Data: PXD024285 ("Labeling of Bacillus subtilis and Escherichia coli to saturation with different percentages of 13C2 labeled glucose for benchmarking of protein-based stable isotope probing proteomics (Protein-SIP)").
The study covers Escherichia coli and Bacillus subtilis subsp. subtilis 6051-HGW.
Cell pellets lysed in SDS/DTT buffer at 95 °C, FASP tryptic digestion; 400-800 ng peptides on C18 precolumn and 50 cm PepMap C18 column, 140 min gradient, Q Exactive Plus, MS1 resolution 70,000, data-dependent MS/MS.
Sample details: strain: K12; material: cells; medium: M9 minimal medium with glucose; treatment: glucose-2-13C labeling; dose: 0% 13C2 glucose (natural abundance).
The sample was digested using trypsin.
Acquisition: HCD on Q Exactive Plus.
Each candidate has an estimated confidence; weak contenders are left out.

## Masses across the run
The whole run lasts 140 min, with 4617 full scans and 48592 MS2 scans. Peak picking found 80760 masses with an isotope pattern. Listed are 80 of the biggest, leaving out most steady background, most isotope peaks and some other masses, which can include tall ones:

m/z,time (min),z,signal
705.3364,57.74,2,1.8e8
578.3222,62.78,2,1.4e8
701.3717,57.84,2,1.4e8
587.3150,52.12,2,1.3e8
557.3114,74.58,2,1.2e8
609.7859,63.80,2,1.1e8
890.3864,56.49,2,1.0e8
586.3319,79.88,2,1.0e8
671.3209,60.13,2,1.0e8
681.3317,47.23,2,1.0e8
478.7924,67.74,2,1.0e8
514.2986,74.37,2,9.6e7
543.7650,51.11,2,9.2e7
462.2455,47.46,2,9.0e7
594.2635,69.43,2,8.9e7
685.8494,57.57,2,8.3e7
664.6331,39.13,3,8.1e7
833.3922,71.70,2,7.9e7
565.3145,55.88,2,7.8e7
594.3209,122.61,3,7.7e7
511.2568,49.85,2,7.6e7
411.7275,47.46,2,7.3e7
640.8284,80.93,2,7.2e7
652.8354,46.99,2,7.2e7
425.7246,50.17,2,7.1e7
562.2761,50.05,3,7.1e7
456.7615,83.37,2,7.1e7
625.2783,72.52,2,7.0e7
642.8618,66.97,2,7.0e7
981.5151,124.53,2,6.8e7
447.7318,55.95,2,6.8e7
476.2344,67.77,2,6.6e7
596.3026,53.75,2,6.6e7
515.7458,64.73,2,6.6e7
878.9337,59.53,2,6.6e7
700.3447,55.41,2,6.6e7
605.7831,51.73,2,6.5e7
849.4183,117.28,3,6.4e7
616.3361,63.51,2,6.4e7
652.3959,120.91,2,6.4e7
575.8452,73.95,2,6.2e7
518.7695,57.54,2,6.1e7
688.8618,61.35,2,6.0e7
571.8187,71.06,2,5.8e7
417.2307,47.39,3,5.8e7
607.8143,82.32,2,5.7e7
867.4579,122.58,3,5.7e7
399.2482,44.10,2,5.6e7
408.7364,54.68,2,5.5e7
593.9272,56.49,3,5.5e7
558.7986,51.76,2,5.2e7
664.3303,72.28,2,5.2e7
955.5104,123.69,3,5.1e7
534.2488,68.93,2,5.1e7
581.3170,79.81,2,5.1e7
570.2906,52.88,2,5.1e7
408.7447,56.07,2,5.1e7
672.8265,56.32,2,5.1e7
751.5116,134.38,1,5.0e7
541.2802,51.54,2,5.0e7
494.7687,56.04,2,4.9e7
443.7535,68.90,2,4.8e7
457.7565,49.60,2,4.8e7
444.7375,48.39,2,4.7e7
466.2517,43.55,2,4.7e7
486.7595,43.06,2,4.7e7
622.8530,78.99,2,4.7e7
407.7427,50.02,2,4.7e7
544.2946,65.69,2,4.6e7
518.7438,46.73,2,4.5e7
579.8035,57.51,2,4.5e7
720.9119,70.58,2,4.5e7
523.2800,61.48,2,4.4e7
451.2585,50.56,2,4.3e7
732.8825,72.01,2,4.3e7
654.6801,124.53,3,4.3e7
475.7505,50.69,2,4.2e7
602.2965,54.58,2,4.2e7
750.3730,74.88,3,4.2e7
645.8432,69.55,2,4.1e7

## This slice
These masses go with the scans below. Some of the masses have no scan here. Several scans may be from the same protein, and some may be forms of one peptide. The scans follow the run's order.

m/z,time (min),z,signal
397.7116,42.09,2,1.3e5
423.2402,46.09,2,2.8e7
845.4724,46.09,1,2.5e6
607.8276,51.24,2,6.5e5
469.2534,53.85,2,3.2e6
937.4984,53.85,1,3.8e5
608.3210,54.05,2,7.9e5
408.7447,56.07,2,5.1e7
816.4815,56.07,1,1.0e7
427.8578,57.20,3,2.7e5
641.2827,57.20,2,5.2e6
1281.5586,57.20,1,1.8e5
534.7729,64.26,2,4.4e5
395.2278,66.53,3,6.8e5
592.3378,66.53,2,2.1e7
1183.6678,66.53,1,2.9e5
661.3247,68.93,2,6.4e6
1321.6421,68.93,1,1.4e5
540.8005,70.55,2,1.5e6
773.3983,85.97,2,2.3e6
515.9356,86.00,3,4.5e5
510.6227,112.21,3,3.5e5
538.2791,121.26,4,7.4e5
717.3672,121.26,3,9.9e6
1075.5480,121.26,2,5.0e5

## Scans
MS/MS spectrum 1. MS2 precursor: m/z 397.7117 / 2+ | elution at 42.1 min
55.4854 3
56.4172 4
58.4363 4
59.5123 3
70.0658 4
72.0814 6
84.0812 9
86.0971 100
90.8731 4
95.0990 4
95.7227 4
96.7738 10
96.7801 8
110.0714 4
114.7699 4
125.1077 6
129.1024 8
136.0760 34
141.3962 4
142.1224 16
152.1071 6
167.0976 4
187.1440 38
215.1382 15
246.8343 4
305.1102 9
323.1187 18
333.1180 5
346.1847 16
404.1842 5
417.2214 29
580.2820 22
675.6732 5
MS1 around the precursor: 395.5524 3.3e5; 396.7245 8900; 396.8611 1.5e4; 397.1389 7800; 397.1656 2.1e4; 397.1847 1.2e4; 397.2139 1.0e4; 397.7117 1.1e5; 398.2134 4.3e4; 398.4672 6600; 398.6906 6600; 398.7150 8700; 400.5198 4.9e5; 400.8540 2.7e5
Plausible peptides: {"LTYAGNR": 0.95}
Source protein: dTDP-glucose 4,6-dehydratase 1 (rfbB, P37759)
Peak annotations: 346.1847 -> y3 +GNR; 417.2214 -> y4 +A; 580.2820 -> y5 +Y; 215.1382 -> b2 +LT; 187.1440 -> a2; 86.0971 -> L/I immonium; 136.0760 -> Y immonium

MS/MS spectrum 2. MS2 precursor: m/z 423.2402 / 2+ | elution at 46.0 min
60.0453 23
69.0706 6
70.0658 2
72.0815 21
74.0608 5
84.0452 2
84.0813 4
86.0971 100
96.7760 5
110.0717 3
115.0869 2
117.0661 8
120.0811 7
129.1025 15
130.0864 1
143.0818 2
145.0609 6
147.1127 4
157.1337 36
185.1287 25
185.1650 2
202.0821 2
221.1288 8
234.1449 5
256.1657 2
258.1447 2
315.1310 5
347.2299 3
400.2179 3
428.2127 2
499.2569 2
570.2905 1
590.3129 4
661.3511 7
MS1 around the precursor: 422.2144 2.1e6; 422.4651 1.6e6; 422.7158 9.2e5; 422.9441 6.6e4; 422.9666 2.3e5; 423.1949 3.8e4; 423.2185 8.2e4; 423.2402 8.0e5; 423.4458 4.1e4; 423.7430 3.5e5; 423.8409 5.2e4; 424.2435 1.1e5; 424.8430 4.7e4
Plausible peptides: {"IAAGADISK": 0.99}
Source protein: DNA-binding protein HU-beta (hupB, P0ACF6)
Peak annotations: 147.1127 -> y1 +K; 234.1449 -> y2 +S; 347.2299 -> y3 +I; 590.3129 -> y6 +GAD; 661.3511 -> y7 +A; 185.1287 -> b2 +IA; 256.1657 -> b3 +A; 129.1025 -> y1-H2O; 130.0864 -> y1-NH3; 258.1447 -> y5-H2O^2; 157.1337 -> a2; 115.0869 -> internal AA-CO; 143.0818 -> internal AA; 315.1310 -> internal AGAD; 60.0453 -> S immonium; 84.0813 -> K-NH3 immonium; 86.0971 -> L/I immonium

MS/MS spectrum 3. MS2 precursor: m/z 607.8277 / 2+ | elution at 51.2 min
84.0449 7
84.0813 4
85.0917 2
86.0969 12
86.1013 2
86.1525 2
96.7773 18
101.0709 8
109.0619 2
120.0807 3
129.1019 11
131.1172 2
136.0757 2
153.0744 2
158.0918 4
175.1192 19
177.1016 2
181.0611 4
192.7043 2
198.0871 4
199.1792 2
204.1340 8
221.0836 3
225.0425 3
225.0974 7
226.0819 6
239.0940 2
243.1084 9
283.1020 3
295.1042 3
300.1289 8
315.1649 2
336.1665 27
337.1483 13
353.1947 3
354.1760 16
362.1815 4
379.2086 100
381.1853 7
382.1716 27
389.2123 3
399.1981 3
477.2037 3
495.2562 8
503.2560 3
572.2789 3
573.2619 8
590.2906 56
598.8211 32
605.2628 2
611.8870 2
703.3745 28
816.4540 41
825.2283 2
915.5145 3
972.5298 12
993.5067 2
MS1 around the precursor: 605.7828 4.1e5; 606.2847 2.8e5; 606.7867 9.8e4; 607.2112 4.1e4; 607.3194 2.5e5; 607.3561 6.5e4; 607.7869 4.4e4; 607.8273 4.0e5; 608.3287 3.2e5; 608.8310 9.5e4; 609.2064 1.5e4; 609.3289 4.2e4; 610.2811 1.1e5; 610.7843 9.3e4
Plausible peptides: {"QNGVLISNGQGK": 0.99}
Source protein: Large ribosomal subunit assembly factor BipA (bipA, P0A3B3)
Peak annotations: 204.1340 -> y2 +GK; 389.2123 -> y4 +GQ; 503.2560 -> y5 +N; 590.2906 -> y6 +S; 703.3745 -> y7 +I; 816.4540 -> y8 +L; 915.5145 -> y9 +V; 243.1084 -> b2 +QN; 300.1289 -> b3 +G; 399.1981 -> b4 +V; 129.1019 -> y1-H2O; 315.1649 -> y3-NH3; 572.2789 -> y6-H2O; 573.2619 -> y6-NH3; 225.0974 -> b2-H2O; 226.0819 -> b2-NH3; 283.1020 -> b3-NH3; 381.1853 -> b4-H2O; 382.1716 -> b4-NH3; 495.2562 -> b5-NH3; 993.5067 -> b10-H2O; 101.0709 -> a1; 598.8211 -> precursor-H2O^2; 84.0449 -> Q-NH3 immonium; 84.0813 -> K-NH3 immonium; 86.0969 -> L/I immonium

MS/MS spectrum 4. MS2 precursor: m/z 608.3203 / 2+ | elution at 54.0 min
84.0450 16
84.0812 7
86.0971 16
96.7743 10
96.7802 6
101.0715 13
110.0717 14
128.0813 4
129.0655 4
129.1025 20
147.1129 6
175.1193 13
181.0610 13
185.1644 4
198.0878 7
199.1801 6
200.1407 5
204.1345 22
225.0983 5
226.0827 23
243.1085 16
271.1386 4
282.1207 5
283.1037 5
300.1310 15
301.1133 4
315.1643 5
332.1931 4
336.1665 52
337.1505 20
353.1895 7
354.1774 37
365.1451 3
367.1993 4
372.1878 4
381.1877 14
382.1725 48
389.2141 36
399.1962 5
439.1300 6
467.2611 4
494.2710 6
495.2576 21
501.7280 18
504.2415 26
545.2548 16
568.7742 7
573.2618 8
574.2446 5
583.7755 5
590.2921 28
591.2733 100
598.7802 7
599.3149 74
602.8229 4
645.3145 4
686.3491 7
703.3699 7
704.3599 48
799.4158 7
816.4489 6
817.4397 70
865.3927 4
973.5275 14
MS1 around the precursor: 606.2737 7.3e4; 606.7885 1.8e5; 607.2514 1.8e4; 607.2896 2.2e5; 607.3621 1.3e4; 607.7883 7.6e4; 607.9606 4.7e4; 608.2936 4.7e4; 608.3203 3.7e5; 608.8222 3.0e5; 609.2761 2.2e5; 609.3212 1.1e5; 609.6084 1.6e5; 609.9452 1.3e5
Relative to scan 3, this peptide measures about 0.99 Da heavier. The peaks in common include that scan's b2, b3, b4, y2 and y4. Shifted by that mass: that scan's y5 to 504.2415, y6 to 591.2733, y7 to 704.3599, y8 to 817.4397.
Plausible peptides: {"QNGVLISN[Deamidated]GQGK": 0.99}
Source protein: Large ribosomal subunit assembly factor BipA (bipA, P0A3B3)
Peak annotations: 147.1129 -> y1 +K; 204.1345 -> y2 +G; 332.1931 -> y3 +Q; 389.2141 -> y4 +G; 504.2415 -> y5 +N[Deamidated]; 591.2733 -> y6 +S; 704.3599 -> y7 +I; 817.4397 -> y8 +L; 973.5275 -> y10 +GV; 243.1085 -> b2 +QN; 300.1310 -> b3 +G; 399.1962 -> b4 +V; 129.1025 -> y1-H2O; 315.1643 -> y3-NH3; 372.1878 -> y4-NH3; 573.2618 -> y6-H2O; 574.2446 -> y6-NH3; 686.3491 -> y7-H2O; 225.0983 -> b2-H2O; 226.0827 -> b2-NH3; 282.1207 -> b3-H2O; 283.1037 -> b3-NH3; 381.1877 -> b4-H2O; 382.1725 -> b4-NH3; 494.2710 -> b5-H2O; 495.2576 -> b5-NH3; 101.0715 -> a1; 599.3149 -> precursor-H2O^2; 271.1386 -> internal NGV; 301.1133 -> internal N[Deamidated]GQ; 84.0450 -> Q-NH3 immonium; 84.0812 -> K-NH3 immonium; 86.0971 -> L/I immonium

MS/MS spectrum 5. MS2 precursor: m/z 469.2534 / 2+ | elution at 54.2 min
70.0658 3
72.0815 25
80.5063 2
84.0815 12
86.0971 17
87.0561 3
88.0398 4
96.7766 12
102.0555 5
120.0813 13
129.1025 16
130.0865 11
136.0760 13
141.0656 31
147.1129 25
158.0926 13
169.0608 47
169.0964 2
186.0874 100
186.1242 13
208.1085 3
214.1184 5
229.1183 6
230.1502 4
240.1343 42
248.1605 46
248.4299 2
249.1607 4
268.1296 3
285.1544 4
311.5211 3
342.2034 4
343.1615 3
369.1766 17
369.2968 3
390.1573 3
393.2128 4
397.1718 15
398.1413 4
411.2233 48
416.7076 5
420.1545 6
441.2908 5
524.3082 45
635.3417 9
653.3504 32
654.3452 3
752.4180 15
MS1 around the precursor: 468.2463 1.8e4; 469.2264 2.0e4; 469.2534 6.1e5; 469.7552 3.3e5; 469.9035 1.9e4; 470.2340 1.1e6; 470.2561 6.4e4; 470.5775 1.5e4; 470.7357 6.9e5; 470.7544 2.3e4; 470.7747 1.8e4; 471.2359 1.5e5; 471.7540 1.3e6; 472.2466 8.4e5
Plausible peptides: {"ANVEIYTK": 0.99}
Source protein: Glutaredoxin 3 (grxC, P0AC64)
Peak annotations: 147.1129 -> y1 +K; 248.1605 -> y2 +T; 411.2233 -> y3 +Y; 524.3082 -> y4 +I; 653.3504 -> y5 +E; 752.4180 -> y6 +V; 186.0874 -> b2 +AN; 285.1544 -> b3 +V; 129.1025 -> y1-H2O; 130.0865 -> y1-NH3; 230.1502 -> y2-H2O; 393.2128 -> y3-H2O; 635.3417 -> y5-H2O; 169.0608 -> b2-NH3; 268.1296 -> b3-NH3; 397.1718 -> b4-NH3; 158.0926 -> a2; 186.1242 -> internal NV-CO; 214.1184 -> internal NV; 229.1183 -> internal VE; 342.2034 -> internal VEI; 343.1615 -> internal NVE; 72.0815 -> V immonium; 84.0815 -> K-NH3 immonium; 86.0971 -> L/I immonium; 87.0561 -> N immonium; 102.0555 -> E immonium; 136.0760 -> Y immonium

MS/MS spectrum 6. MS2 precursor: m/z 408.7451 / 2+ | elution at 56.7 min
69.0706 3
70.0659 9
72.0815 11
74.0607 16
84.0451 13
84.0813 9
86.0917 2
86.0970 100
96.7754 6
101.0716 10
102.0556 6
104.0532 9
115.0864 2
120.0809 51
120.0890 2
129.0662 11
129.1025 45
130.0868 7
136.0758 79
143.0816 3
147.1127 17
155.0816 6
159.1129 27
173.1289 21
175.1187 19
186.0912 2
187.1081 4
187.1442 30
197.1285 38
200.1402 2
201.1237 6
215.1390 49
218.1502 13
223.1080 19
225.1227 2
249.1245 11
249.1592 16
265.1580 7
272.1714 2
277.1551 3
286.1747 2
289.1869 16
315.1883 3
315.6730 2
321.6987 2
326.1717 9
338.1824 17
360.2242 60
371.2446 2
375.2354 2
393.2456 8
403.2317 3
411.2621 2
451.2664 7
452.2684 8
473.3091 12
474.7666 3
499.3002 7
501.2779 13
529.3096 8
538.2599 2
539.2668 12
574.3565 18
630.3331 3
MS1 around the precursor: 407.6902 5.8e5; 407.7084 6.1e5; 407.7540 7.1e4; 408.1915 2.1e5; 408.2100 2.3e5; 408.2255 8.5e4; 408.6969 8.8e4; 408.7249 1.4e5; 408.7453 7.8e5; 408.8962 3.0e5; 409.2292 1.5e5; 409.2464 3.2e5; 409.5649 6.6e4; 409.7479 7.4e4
Plausible peptides: {"EITIAAAK": 0.99}
Source protein: DNA-binding protein HU-beta (hupB, P0ACF6)
Peak annotations: 147.1127 -> y1 +K; 218.1502 -> y2 +A; 289.1869 -> y3 +A; 360.2242 -> y4 +A; 473.3091 -> y5 +I; 574.3565 -> y6 +T; 129.1025 -> y1-H2O; 130.0868 -> y1-NH3; 200.1402 -> y2-H2O; 201.1237 -> y2-NH3; 225.1227 -> b2-H2O; 326.1717 -> b3-H2O; 102.0556 -> a1; 215.1390 -> a2; 286.1747 -> internal TIA; 74.0607 -> T immonium; 84.0451 -> E-H2O immonium; 84.0813 -> K-NH3 immonium; 86.0970 -> L/I immonium

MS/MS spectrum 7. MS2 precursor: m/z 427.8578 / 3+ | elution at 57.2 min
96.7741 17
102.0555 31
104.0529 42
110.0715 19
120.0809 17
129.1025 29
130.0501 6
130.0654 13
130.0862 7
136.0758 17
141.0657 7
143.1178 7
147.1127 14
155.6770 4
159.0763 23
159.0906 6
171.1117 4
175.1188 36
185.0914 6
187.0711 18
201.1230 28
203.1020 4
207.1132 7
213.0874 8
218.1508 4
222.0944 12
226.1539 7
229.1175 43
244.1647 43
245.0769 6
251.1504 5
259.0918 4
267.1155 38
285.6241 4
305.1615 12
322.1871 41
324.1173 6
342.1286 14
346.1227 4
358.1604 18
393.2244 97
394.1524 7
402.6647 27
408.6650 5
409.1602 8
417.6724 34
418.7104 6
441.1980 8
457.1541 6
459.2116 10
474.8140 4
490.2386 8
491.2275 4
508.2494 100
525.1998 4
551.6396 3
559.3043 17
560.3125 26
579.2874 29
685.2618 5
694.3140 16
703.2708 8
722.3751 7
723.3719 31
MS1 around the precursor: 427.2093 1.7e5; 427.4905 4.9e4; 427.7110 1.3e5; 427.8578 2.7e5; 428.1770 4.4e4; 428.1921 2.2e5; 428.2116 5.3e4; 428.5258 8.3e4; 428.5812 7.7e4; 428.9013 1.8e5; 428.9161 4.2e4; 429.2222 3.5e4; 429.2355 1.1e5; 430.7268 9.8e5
Plausible peptides: {"VEETEDADAFR": 0.99}
Source protein: Large ribosomal subunit assembly factor BipA (bipA, P0A3B3)
Peak annotations: 175.1188 -> y1 +R; 322.1871 -> y2 +F; 393.2244 -> y3 +A; 508.2494 -> y4 +D; 579.2874 -> y5 +A; 694.3140 -> y6 +D; 229.1175 -> b2 +VE; 358.1604 -> b3 +E; 459.2116 -> b4 +T; 703.2708 -> b6 +ED; 305.1615 -> y2-NH3; 490.2386 -> y4-H2O; 491.2275 -> y4-NH3; 441.1980 -> b4-H2O; 685.2618 -> b6-H2O; 201.1230 -> a2; 159.0763 -> internal DA-CO; 187.0711 -> internal DA; 245.0769 -> internal ED; 259.0918 -> internal EE; 346.1227 -> internal TED; 102.0555 -> E immonium; 120.0809 -> F immonium

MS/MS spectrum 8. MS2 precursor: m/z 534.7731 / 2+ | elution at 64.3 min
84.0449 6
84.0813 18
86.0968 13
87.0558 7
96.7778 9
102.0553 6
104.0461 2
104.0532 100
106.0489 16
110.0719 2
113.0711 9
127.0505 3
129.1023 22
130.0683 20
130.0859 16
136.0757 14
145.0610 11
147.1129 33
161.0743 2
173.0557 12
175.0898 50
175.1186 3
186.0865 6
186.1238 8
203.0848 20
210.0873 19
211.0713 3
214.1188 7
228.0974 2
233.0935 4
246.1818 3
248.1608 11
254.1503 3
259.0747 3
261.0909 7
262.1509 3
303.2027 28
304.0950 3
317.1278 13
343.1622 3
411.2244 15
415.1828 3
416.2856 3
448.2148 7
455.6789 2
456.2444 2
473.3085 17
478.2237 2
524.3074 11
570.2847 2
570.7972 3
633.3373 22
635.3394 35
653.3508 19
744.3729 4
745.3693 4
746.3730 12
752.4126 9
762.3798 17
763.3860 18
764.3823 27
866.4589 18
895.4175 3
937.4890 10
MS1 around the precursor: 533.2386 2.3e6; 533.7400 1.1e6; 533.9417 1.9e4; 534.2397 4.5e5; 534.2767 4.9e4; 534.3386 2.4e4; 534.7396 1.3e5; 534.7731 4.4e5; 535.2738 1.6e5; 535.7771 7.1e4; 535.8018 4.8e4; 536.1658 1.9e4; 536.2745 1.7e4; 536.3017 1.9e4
Relative to scan 5, this peptide measures about 131.04 Da heavier. Recurring here: scan 5's y1, y2, y3, y4, y5 and y6. Shifted by that mass: scan 5's b2 to 317.1278 (b3 here).
Plausible peptides: {"MANVEIYTK": 0.99}
Source protein: Glutaredoxin 3 (grxC, P0AC64)
Peak annotations: 147.1129 -> y1 +K; 248.1608 -> y2 +T; 411.2244 -> y3 +Y; 524.3074 -> y4 +I; 653.3508 -> y5 +E; 752.4126 -> y6 +V; 866.4589 -> y7 +N; 203.0848 -> b2 +MA; 317.1278 -> b3 +N; 129.1023 -> y1-H2O; 130.0859 -> y1-NH3; 635.3394 -> y5-H2O; 175.0898 -> a2; 186.0865 -> internal AN; 186.1238 -> internal NV-CO; 214.1188 -> internal NV; 343.1622 -> internal NVE; 456.2444 -> internal NVEI; 84.0449 -> E-H2O immonium; 84.0813 -> K-NH3 immonium; 86.0968 -> L/I immonium; 87.0558 -> N immonium; 102.0553 -> E immonium; 104.0532 -> M immonium; 136.0757 -> Y immonium

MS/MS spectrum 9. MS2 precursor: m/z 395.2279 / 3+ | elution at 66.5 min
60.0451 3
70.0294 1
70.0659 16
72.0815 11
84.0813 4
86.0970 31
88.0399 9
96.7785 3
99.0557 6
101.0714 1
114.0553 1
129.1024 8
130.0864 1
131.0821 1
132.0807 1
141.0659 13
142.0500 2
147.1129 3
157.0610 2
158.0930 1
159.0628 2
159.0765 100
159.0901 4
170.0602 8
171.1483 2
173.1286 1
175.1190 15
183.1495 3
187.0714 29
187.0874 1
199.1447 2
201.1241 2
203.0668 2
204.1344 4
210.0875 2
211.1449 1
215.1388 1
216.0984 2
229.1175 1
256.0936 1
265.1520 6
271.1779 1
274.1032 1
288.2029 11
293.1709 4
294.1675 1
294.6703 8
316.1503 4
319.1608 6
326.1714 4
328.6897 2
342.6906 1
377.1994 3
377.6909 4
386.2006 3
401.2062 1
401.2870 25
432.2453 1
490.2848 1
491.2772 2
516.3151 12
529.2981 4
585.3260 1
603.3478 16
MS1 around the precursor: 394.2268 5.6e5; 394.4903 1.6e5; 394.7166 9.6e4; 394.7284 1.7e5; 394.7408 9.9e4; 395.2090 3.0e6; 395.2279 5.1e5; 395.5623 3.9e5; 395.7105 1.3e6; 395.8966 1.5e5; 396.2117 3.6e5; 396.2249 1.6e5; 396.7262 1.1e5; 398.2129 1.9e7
Plausible peptides: {"VVNTLGAPIDGK": 0.99}
Source protein: ATP synthase subunit alpha (atpA, P0ABB2)
Peak annotations: 147.1129 -> y1 +K; 204.1344 -> y2 +G; 319.1608 -> y3 +D; 432.2453 -> y4 +I; 529.2981 -> y5 +P; 265.1520 -> y5^2; 199.1447 -> b2 +VV; 129.1024 -> y1-H2O; 130.0864 -> y1-NH3; 171.1483 -> a2; 326.1714 -> internal PID; 386.2006 -> internal NTLG; 70.0659 -> P immonium; 72.0815 -> V immonium; 84.0813 -> K-NH3 immonium; 86.0970 -> L/I immonium; 88.0399 -> D immonium

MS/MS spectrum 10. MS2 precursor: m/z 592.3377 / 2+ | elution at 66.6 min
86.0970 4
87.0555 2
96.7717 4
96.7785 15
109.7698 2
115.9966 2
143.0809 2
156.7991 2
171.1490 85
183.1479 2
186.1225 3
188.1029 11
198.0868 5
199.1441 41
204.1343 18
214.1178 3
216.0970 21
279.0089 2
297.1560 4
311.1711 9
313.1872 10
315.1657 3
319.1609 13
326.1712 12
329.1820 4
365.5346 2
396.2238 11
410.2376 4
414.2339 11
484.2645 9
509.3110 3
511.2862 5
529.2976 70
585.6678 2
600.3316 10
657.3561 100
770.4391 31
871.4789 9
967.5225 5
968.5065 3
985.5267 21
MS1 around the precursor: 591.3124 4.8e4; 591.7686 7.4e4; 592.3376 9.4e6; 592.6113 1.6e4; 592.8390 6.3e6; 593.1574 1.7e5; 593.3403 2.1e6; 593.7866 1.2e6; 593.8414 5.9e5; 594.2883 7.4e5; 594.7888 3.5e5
Same neutral mass as scan 9, at another charge and at about the same time. Shared peaks include scan 9's b2, y2, y3 and y5.
Plausible peptides: {"VVNTLGAPIDGK": 0.99}
Source protein: ATP synthase subunit alpha (atpA, P0ABB2)
Peak annotations: 204.1343 -> y2 +GK; 319.1609 -> y3 +D; 529.2976 -> y5 +PI; 600.3316 -> y6 +A; 657.3561 -> y7 +G; 329.1820 -> y7^2; 770.4391 -> y8 +L; 985.5267 -> y10 +NT; 199.1441 -> b2 +VV; 313.1872 -> b3 +N; 414.2339 -> b4 +T; 186.1225 -> y2-H2O; 511.2862 -> y5-H2O; 967.5225 -> y10-H2O; 968.5065 -> y10-NH3; 484.2645 -> y10-H2O^2; 396.2238 -> b4-H2O; 509.3110 -> b5-H2O; 171.1490 -> a2; 188.1029 -> internal NT-CO; 198.0868 -> internal NT-H2O; 214.1178 -> internal VN; 216.0970 -> internal NT; 297.1560 -> internal VNT-H2O; 315.1657 -> internal VNT; 326.1712 -> internal PID; 86.0970 -> L/I immonium; 87.0555 -> N immonium

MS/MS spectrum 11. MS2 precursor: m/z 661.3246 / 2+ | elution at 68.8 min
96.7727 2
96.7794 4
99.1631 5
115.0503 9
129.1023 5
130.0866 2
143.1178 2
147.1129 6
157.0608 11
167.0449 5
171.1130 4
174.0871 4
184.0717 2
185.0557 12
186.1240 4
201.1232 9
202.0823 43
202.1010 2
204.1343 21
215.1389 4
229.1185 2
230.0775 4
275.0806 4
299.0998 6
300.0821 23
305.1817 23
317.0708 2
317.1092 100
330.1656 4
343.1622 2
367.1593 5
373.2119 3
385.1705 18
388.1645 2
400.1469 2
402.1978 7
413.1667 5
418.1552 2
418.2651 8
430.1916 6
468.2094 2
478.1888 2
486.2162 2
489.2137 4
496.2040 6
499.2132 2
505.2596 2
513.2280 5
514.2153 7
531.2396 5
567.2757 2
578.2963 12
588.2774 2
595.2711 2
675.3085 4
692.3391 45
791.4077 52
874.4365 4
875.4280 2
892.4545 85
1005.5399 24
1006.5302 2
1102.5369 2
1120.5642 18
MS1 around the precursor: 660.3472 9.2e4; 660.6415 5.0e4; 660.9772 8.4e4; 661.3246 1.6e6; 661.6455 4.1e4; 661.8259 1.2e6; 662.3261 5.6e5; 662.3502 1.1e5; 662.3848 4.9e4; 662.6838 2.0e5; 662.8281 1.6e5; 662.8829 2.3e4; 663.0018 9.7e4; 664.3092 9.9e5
Plausible peptides: {"SNDLTVNC[Carbamidomethyl]LTGK": 0.99}
Source protein: Large ribosomal subunit assembly factor BipA (bipA, P0A3B3)
Peak annotations: 147.1129 -> y1 +K; 204.1343 -> y2 +G; 305.1817 -> y3 +T; 418.2651 -> y4 +L; 578.2963 -> y5 +C[Carbamidomethyl]; 692.3391 -> y6 +N; 791.4077 -> y7 +V; 892.4545 -> y8 +T; 1005.5399 -> y9 +L; 1120.5642 -> y10 +D; 202.0823 -> b2 +SN; 317.1092 -> b3 +D; 430.1916 -> b4 +L; 531.2396 -> b5 +T; 129.1023 -> y1-H2O; 130.0866 -> y1-NH3; 186.1240 -> y2-H2O; 675.3085 -> y6-NH3; 874.4365 -> y8-H2O; 875.4280 -> y8-NH3; 184.0717 -> b2-H2O; 185.0557 -> b2-NH3; 299.0998 -> b3-H2O; 300.0821 -> b3-NH3; 413.1667 -> b4-NH3; 513.2280 -> b5-H2O; 514.2153 -> b5-NH3; 174.0871 -> a2; 402.1978 -> a4; 201.1232 -> internal TV; 215.1389 -> internal LT; 229.1185 -> internal DL; 230.0775 -> internal ND; 275.0806 -> internal NC[Carbamidomethyl]; 330.1656 -> internal DLT; 343.1622 -> internal NDL; 388.1645 -> internal NC[Carbamidomethyl]L; 489.2137 -> internal NC[Carbamidomethyl]LT

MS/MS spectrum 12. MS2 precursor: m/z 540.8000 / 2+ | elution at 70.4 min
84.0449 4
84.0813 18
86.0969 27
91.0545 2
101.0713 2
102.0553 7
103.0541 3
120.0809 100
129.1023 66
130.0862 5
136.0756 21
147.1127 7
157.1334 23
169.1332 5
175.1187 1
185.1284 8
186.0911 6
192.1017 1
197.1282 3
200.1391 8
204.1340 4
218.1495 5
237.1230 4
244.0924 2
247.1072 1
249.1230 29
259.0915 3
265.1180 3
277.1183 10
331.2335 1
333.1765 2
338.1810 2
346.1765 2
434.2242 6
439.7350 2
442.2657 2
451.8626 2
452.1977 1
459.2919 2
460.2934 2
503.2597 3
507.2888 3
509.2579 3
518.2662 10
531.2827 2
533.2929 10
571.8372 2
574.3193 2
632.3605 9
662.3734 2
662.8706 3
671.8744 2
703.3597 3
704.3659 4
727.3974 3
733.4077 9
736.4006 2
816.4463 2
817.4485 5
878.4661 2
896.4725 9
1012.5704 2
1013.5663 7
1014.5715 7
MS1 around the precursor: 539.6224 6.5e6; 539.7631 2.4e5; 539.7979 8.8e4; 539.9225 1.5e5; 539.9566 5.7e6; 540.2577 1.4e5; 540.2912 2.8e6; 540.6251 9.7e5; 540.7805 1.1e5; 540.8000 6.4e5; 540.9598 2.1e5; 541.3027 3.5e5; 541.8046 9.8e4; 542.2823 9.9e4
Plausible peptides: {"ALYTVVTEGK": 0.99}
Source protein: dTDP-glucose 4,6-dehydratase 1 (rfbB, P37759)
Peak annotations: 147.1127 -> y1 +K; 204.1340 -> y2 +G; 333.1765 -> y3 +E; 434.2242 -> y4 +T; 533.2929 -> y5 +V; 632.3605 -> y6 +V; 733.4077 -> y7 +T; 896.4725 -> y8 +Y; 185.1284 -> b2 +AL; 129.1023 -> y1-H2O; 130.0862 -> y1-NH3; 878.4661 -> y8-H2O; 439.7350 -> y8-H2O^2; 157.1334 -> a2; 84.0449 -> E-H2O immonium; 84.0813 -> K-NH3 immonium; 86.0969 -> L/I immonium; 102.0553 -> E immonium; 136.0756 -> Y immonium
Apparently also in the isolation window: FEEAKPVLEDQLAK (3+, m/z 539.62): 218.1495 -> y2; 277.1183 -> b2; 331.2335 -> y3; 459.2919 -> y4; 574.3193 -> y5; 703.3597 -> y6; 816.4463 -> y7; 1012.5704 -> y9

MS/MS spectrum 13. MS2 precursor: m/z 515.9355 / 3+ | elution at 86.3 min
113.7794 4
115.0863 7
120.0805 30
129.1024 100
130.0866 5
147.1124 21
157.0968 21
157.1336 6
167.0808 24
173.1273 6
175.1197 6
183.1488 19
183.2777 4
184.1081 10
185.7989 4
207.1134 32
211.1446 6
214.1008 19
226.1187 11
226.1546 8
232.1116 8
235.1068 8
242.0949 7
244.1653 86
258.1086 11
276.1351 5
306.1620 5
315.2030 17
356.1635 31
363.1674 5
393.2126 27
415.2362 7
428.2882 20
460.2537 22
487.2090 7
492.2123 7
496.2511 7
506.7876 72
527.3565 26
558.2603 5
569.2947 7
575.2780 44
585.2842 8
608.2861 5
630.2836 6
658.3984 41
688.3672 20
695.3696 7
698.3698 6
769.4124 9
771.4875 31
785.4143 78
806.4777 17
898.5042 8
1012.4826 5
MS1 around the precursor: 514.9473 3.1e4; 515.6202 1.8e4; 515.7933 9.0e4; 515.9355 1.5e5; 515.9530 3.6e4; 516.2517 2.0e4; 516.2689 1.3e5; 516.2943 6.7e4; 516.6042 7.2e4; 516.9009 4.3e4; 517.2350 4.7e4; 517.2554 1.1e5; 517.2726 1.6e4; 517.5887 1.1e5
Plausible peptides: {"GVSFQELPIDGNAAK": 0.99}
Source protein: Glutaredoxin 3 (grxC, P0AC64)
Peak annotations: 147.1124 -> y1 +K; 460.2537 -> y5; 575.2780 -> y6 +D; 688.3672 -> y7 +I; 785.4143 -> y8 +P; 393.2126 -> y8^2; 898.5042 -> y9 +L; 157.0968 -> b2 +GV; 130.0866 -> y1-NH3; 558.2603 -> y6-NH3; 569.2947 -> y11-H2O^2; 226.1187 -> b3-H2O; 630.2836 -> b6-H2O; 129.1024 -> a2; 363.1674 -> internal SFQ; 492.2123 -> internal SFQE; 120.0805 -> F immonium

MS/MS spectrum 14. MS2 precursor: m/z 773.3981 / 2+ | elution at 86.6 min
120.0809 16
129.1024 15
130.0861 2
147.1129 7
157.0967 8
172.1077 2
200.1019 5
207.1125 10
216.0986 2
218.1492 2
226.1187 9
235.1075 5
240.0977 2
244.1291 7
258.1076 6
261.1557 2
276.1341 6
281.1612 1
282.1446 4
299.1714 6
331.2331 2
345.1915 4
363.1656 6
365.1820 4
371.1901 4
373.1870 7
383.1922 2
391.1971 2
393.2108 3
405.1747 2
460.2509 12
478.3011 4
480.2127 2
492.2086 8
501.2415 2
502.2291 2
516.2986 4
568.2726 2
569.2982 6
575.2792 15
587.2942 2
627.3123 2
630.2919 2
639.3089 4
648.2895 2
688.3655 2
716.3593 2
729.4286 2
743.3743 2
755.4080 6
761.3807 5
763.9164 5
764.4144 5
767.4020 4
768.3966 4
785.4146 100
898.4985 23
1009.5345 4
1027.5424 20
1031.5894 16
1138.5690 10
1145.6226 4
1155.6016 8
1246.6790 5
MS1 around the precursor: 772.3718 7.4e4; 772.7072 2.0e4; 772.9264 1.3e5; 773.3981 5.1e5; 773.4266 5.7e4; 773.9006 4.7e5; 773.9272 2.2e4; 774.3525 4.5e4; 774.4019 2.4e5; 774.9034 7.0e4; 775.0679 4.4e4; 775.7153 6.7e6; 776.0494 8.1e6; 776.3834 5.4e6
Same neutral mass as scan 13, in a different charge state and at about the same time. Shared peaks include scan 13's b2, y1, y5, y6, y7, y8, y8^2 and y9.
Plausible peptides: {"GVSFQELPIDGNAAK": 0.99}
Source protein: Glutaredoxin 3 (grxC, P0AC64)
Peak annotations: 147.1129 -> y1 +K; 218.1492 -> y2 +A; 460.2509 -> y5 +GNA; 575.2792 -> y6 +D; 688.3655 -> y7 +I; 785.4146 -> y8 +P; 393.2108 -> y8^2; 898.4985 -> y9 +L; 1027.5424 -> y10 +E; 1155.6016 -> y11 +Q; 157.0967 -> b2 +GV; 244.1291 -> b3 +S; 391.1971 -> b4 +F; 761.3807 -> b7 +QEL; 130.0861 -> y1-NH3; 767.4020 -> y8-H2O; 1009.5345 -> y10-H2O; 1138.5690 -> y11-NH3; 569.2982 -> y11-H2O^2; 226.1187 -> b3-H2O; 373.1870 -> b4-H2O; 501.2415 -> b5-H2O; 502.2291 -> b5-NH3; 630.2919 -> b6-H2O; 743.3743 -> b7-H2O; 129.1024 -> a2; 207.1125 -> internal SF-CO; 235.1075 -> internal SF; 240.0977 -> internal QE-H2O; 258.1076 -> internal QE; 276.1341 -> internal FQ; 363.1656 -> internal SFQ; 371.1901 -> internal QEL; 383.1922 -> internal PIDG; 405.1747 -> internal FQE; 492.2086 -> internal SFQE; 568.2726 -> internal PIDGNA; 120.0809 -> F immonium

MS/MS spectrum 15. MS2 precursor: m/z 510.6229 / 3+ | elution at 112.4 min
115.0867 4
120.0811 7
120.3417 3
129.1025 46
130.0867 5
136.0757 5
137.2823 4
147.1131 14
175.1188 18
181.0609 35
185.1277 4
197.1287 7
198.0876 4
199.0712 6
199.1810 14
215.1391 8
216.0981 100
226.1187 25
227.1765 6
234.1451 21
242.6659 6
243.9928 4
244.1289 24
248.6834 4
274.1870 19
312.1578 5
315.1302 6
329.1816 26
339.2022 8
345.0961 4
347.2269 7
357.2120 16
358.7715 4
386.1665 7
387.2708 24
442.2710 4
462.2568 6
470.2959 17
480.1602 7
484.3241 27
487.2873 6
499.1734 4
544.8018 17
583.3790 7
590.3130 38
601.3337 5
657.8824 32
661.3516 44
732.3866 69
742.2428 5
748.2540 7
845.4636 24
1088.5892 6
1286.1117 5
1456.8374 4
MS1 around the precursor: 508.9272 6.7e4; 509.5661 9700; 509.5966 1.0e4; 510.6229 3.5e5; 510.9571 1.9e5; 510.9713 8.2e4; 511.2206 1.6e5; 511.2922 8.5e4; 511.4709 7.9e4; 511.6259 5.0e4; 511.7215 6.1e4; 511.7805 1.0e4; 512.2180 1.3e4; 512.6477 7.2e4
Against scan 2, the neutral mass is about 684.38 Da heavier. Recurring here: scan 2's y1, y2, y3, y6 and y7.
Plausible peptides: {"SQLIDKIAAGADISK": 0.99}
Source protein: DNA-binding protein HU-beta (hupB, P0ACF6)
Peak annotations: 147.1131 -> y1 +K; 234.1451 -> y2 +S; 347.2269 -> y3 +I; 462.2568 -> y4 +D; 590.3130 -> y6 +GA; 661.3516 -> y7 +A; 732.3866 -> y8 +A; 845.4636 -> y9 +I; 487.2873 -> y10^2 +K; 1088.5892 -> y11 +D; 544.8018 -> y11^2; 601.3337 -> y12^2 +I; 657.8824 -> y13^2 +L; 216.0981 -> b2 +SQ; 329.1816 -> b3 +L; 442.2710 -> b4 +I; 129.1025 -> y1-H2O; 130.0867 -> y1-NH3; 198.0876 -> b2-H2O; 199.0712 -> b2-NH3; 312.1578 -> b3-NH3; 185.1277 -> internal IA; 199.1810 -> internal LI-CO; 227.1765 -> internal LI; 244.1289 -> internal DK; 315.1302 -> internal AGAD; 357.2120 -> internal IDK; 470.2959 -> internal LIDK

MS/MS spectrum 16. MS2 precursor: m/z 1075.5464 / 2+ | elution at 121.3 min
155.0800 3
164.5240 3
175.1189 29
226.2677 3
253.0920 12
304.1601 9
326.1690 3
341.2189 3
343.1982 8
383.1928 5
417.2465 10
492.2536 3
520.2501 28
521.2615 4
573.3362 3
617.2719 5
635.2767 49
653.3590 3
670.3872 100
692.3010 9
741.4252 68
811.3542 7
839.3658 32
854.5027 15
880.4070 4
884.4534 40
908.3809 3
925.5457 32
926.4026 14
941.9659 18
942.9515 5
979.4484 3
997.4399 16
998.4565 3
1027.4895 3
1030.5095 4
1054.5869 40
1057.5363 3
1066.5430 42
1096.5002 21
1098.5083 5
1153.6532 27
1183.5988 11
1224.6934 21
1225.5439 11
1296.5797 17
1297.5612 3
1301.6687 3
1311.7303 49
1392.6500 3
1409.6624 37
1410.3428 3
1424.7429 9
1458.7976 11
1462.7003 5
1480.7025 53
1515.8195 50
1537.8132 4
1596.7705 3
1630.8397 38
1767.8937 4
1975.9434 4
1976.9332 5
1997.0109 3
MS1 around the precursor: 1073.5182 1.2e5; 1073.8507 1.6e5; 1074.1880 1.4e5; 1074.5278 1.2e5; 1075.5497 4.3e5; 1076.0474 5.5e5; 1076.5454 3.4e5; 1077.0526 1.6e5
Plausible peptides: {"GPLDHDGFSAVEAIAPGVIER": 0.99}
Source protein: ATP synthase subunit alpha (atpA, P0ABB2)
Peak annotations: 175.1189 -> y1 +R; 304.1601 -> y2 +E; 417.2465 -> y3 +I; 573.3362 -> y5 +GV; 670.3872 -> y6 +P; 741.4252 -> y7 +A; 854.5027 -> y8 +I; 925.5457 -> y9 +A; 1054.5869 -> y10 +E; 1153.6532 -> y11 +V; 1224.6934 -> y12 +A; 1311.7303 -> y13 +S; 1458.7976 -> y14 +F; 1515.8195 -> y15 +G; 1630.8397 -> y16 +D; 1767.8937 -> y17 +H; 884.4534 -> y17^2; 941.9659 -> y18^2 +D; 155.0800 -> b2 +GP; 383.1928 -> b4 +LD; 520.2501 -> b5 +H; 635.2767 -> b6 +D; 692.3010 -> b7 +G; 839.3658 -> b8 +F; 926.4026 -> b9 +S; 997.4399 -> b10 +A; 1096.5002 -> b11 +V; 1225.5439 -> b12 +E; 1296.5797 -> b13 +A; 1409.6624 -> b14 +I; 1480.7025 -> b15 +A; 1975.9434 -> b20; 653.3590 -> y6-NH3; 617.2719 -> b6-H2O; 908.3809 -> b9-H2O; 1462.7003 -> b15-H2O; 492.2536 -> a5; 1066.5430 -> precursor-H2O^2; 253.0920 -> internal DH; 326.1690 -> internal PLD; 1976.9332 -> b20 iso1

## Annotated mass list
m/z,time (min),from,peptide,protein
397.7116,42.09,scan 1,LTYAGNR,rfbB
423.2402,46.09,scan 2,IAAGADISK,hupB
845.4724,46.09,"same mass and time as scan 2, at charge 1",IAAGADISK,hupB
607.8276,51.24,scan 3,QNGVLISNGQGK,bipA
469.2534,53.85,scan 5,ANVEIYTK,grxC
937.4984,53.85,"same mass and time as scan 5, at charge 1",ANVEIYTK,grxC
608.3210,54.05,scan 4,QNGVLISN[Deamidated]GQGK,bipA
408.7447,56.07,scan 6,EITIAAAK,hupB
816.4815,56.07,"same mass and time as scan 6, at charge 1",EITIAAAK,hupB
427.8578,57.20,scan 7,VEETEDADAFR,bipA
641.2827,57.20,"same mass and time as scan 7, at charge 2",VEETEDADAFR,bipA
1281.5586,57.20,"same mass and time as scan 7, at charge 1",VEETEDADAFR,bipA
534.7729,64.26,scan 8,MANVEIYTK,grxC
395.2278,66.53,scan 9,VVNTLGAPIDGK,atpA
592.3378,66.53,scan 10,VVNTLGAPIDGK,atpA
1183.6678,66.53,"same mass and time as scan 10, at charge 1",VVNTLGAPIDGK,atpA
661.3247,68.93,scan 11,SNDLTVNC[Carbamidomethyl]LTGK,bipA
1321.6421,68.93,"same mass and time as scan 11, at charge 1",SNDLTVNC[Carbamidomethyl]LTGK,bipA
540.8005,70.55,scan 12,ALYTVVTEGK,rfbB
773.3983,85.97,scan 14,GVSFQELPIDGNAAK,grxC
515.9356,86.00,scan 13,GVSFQELPIDGNAAK,grxC
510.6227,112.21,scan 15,SQLIDKIAAGADISK,hupB
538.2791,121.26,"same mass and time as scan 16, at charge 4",GPLDHDGFSAVEAIAPGVIER,atpA
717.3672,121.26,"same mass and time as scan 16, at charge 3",GPLDHDGFSAVEAIAPGVIER,atpA
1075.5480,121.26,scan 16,GPLDHDGFSAVEAIAPGVIER,atpA

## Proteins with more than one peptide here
- Scans 1 and 12: 2 peptides of dTDP-glucose 4,6-dehydratase 1 (rfbB, P37759). These scans cover residues 34-40 and 242-251 of its 361 residues.
- Scans 2, 6 and 15: 3 peptides of DNA-binding protein HU-beta (hupB, P0ACF6). These scans cover residues 4-18 and 68-75 of its 90 residues.
- Scans 3, 4, 7 and 11: 3 peptides of Large ribosomal subunit assembly factor BipA (bipA, P0A3B3). These scans cover residues 347-357, 484-495 and 530-541 of its 607 residues.
- Scans 5, 8, 13 and 14: 3 peptides of Glutaredoxin 3 (grxC, P0AC64). These scans cover residues 1-9 and 26-40 of its 83 residues.
- Scans 9, 10 and 16: 2 peptides of ATP synthase subunit alpha (atpA, P0ABB2). These scans cover residues 107-139 of its 513 residues.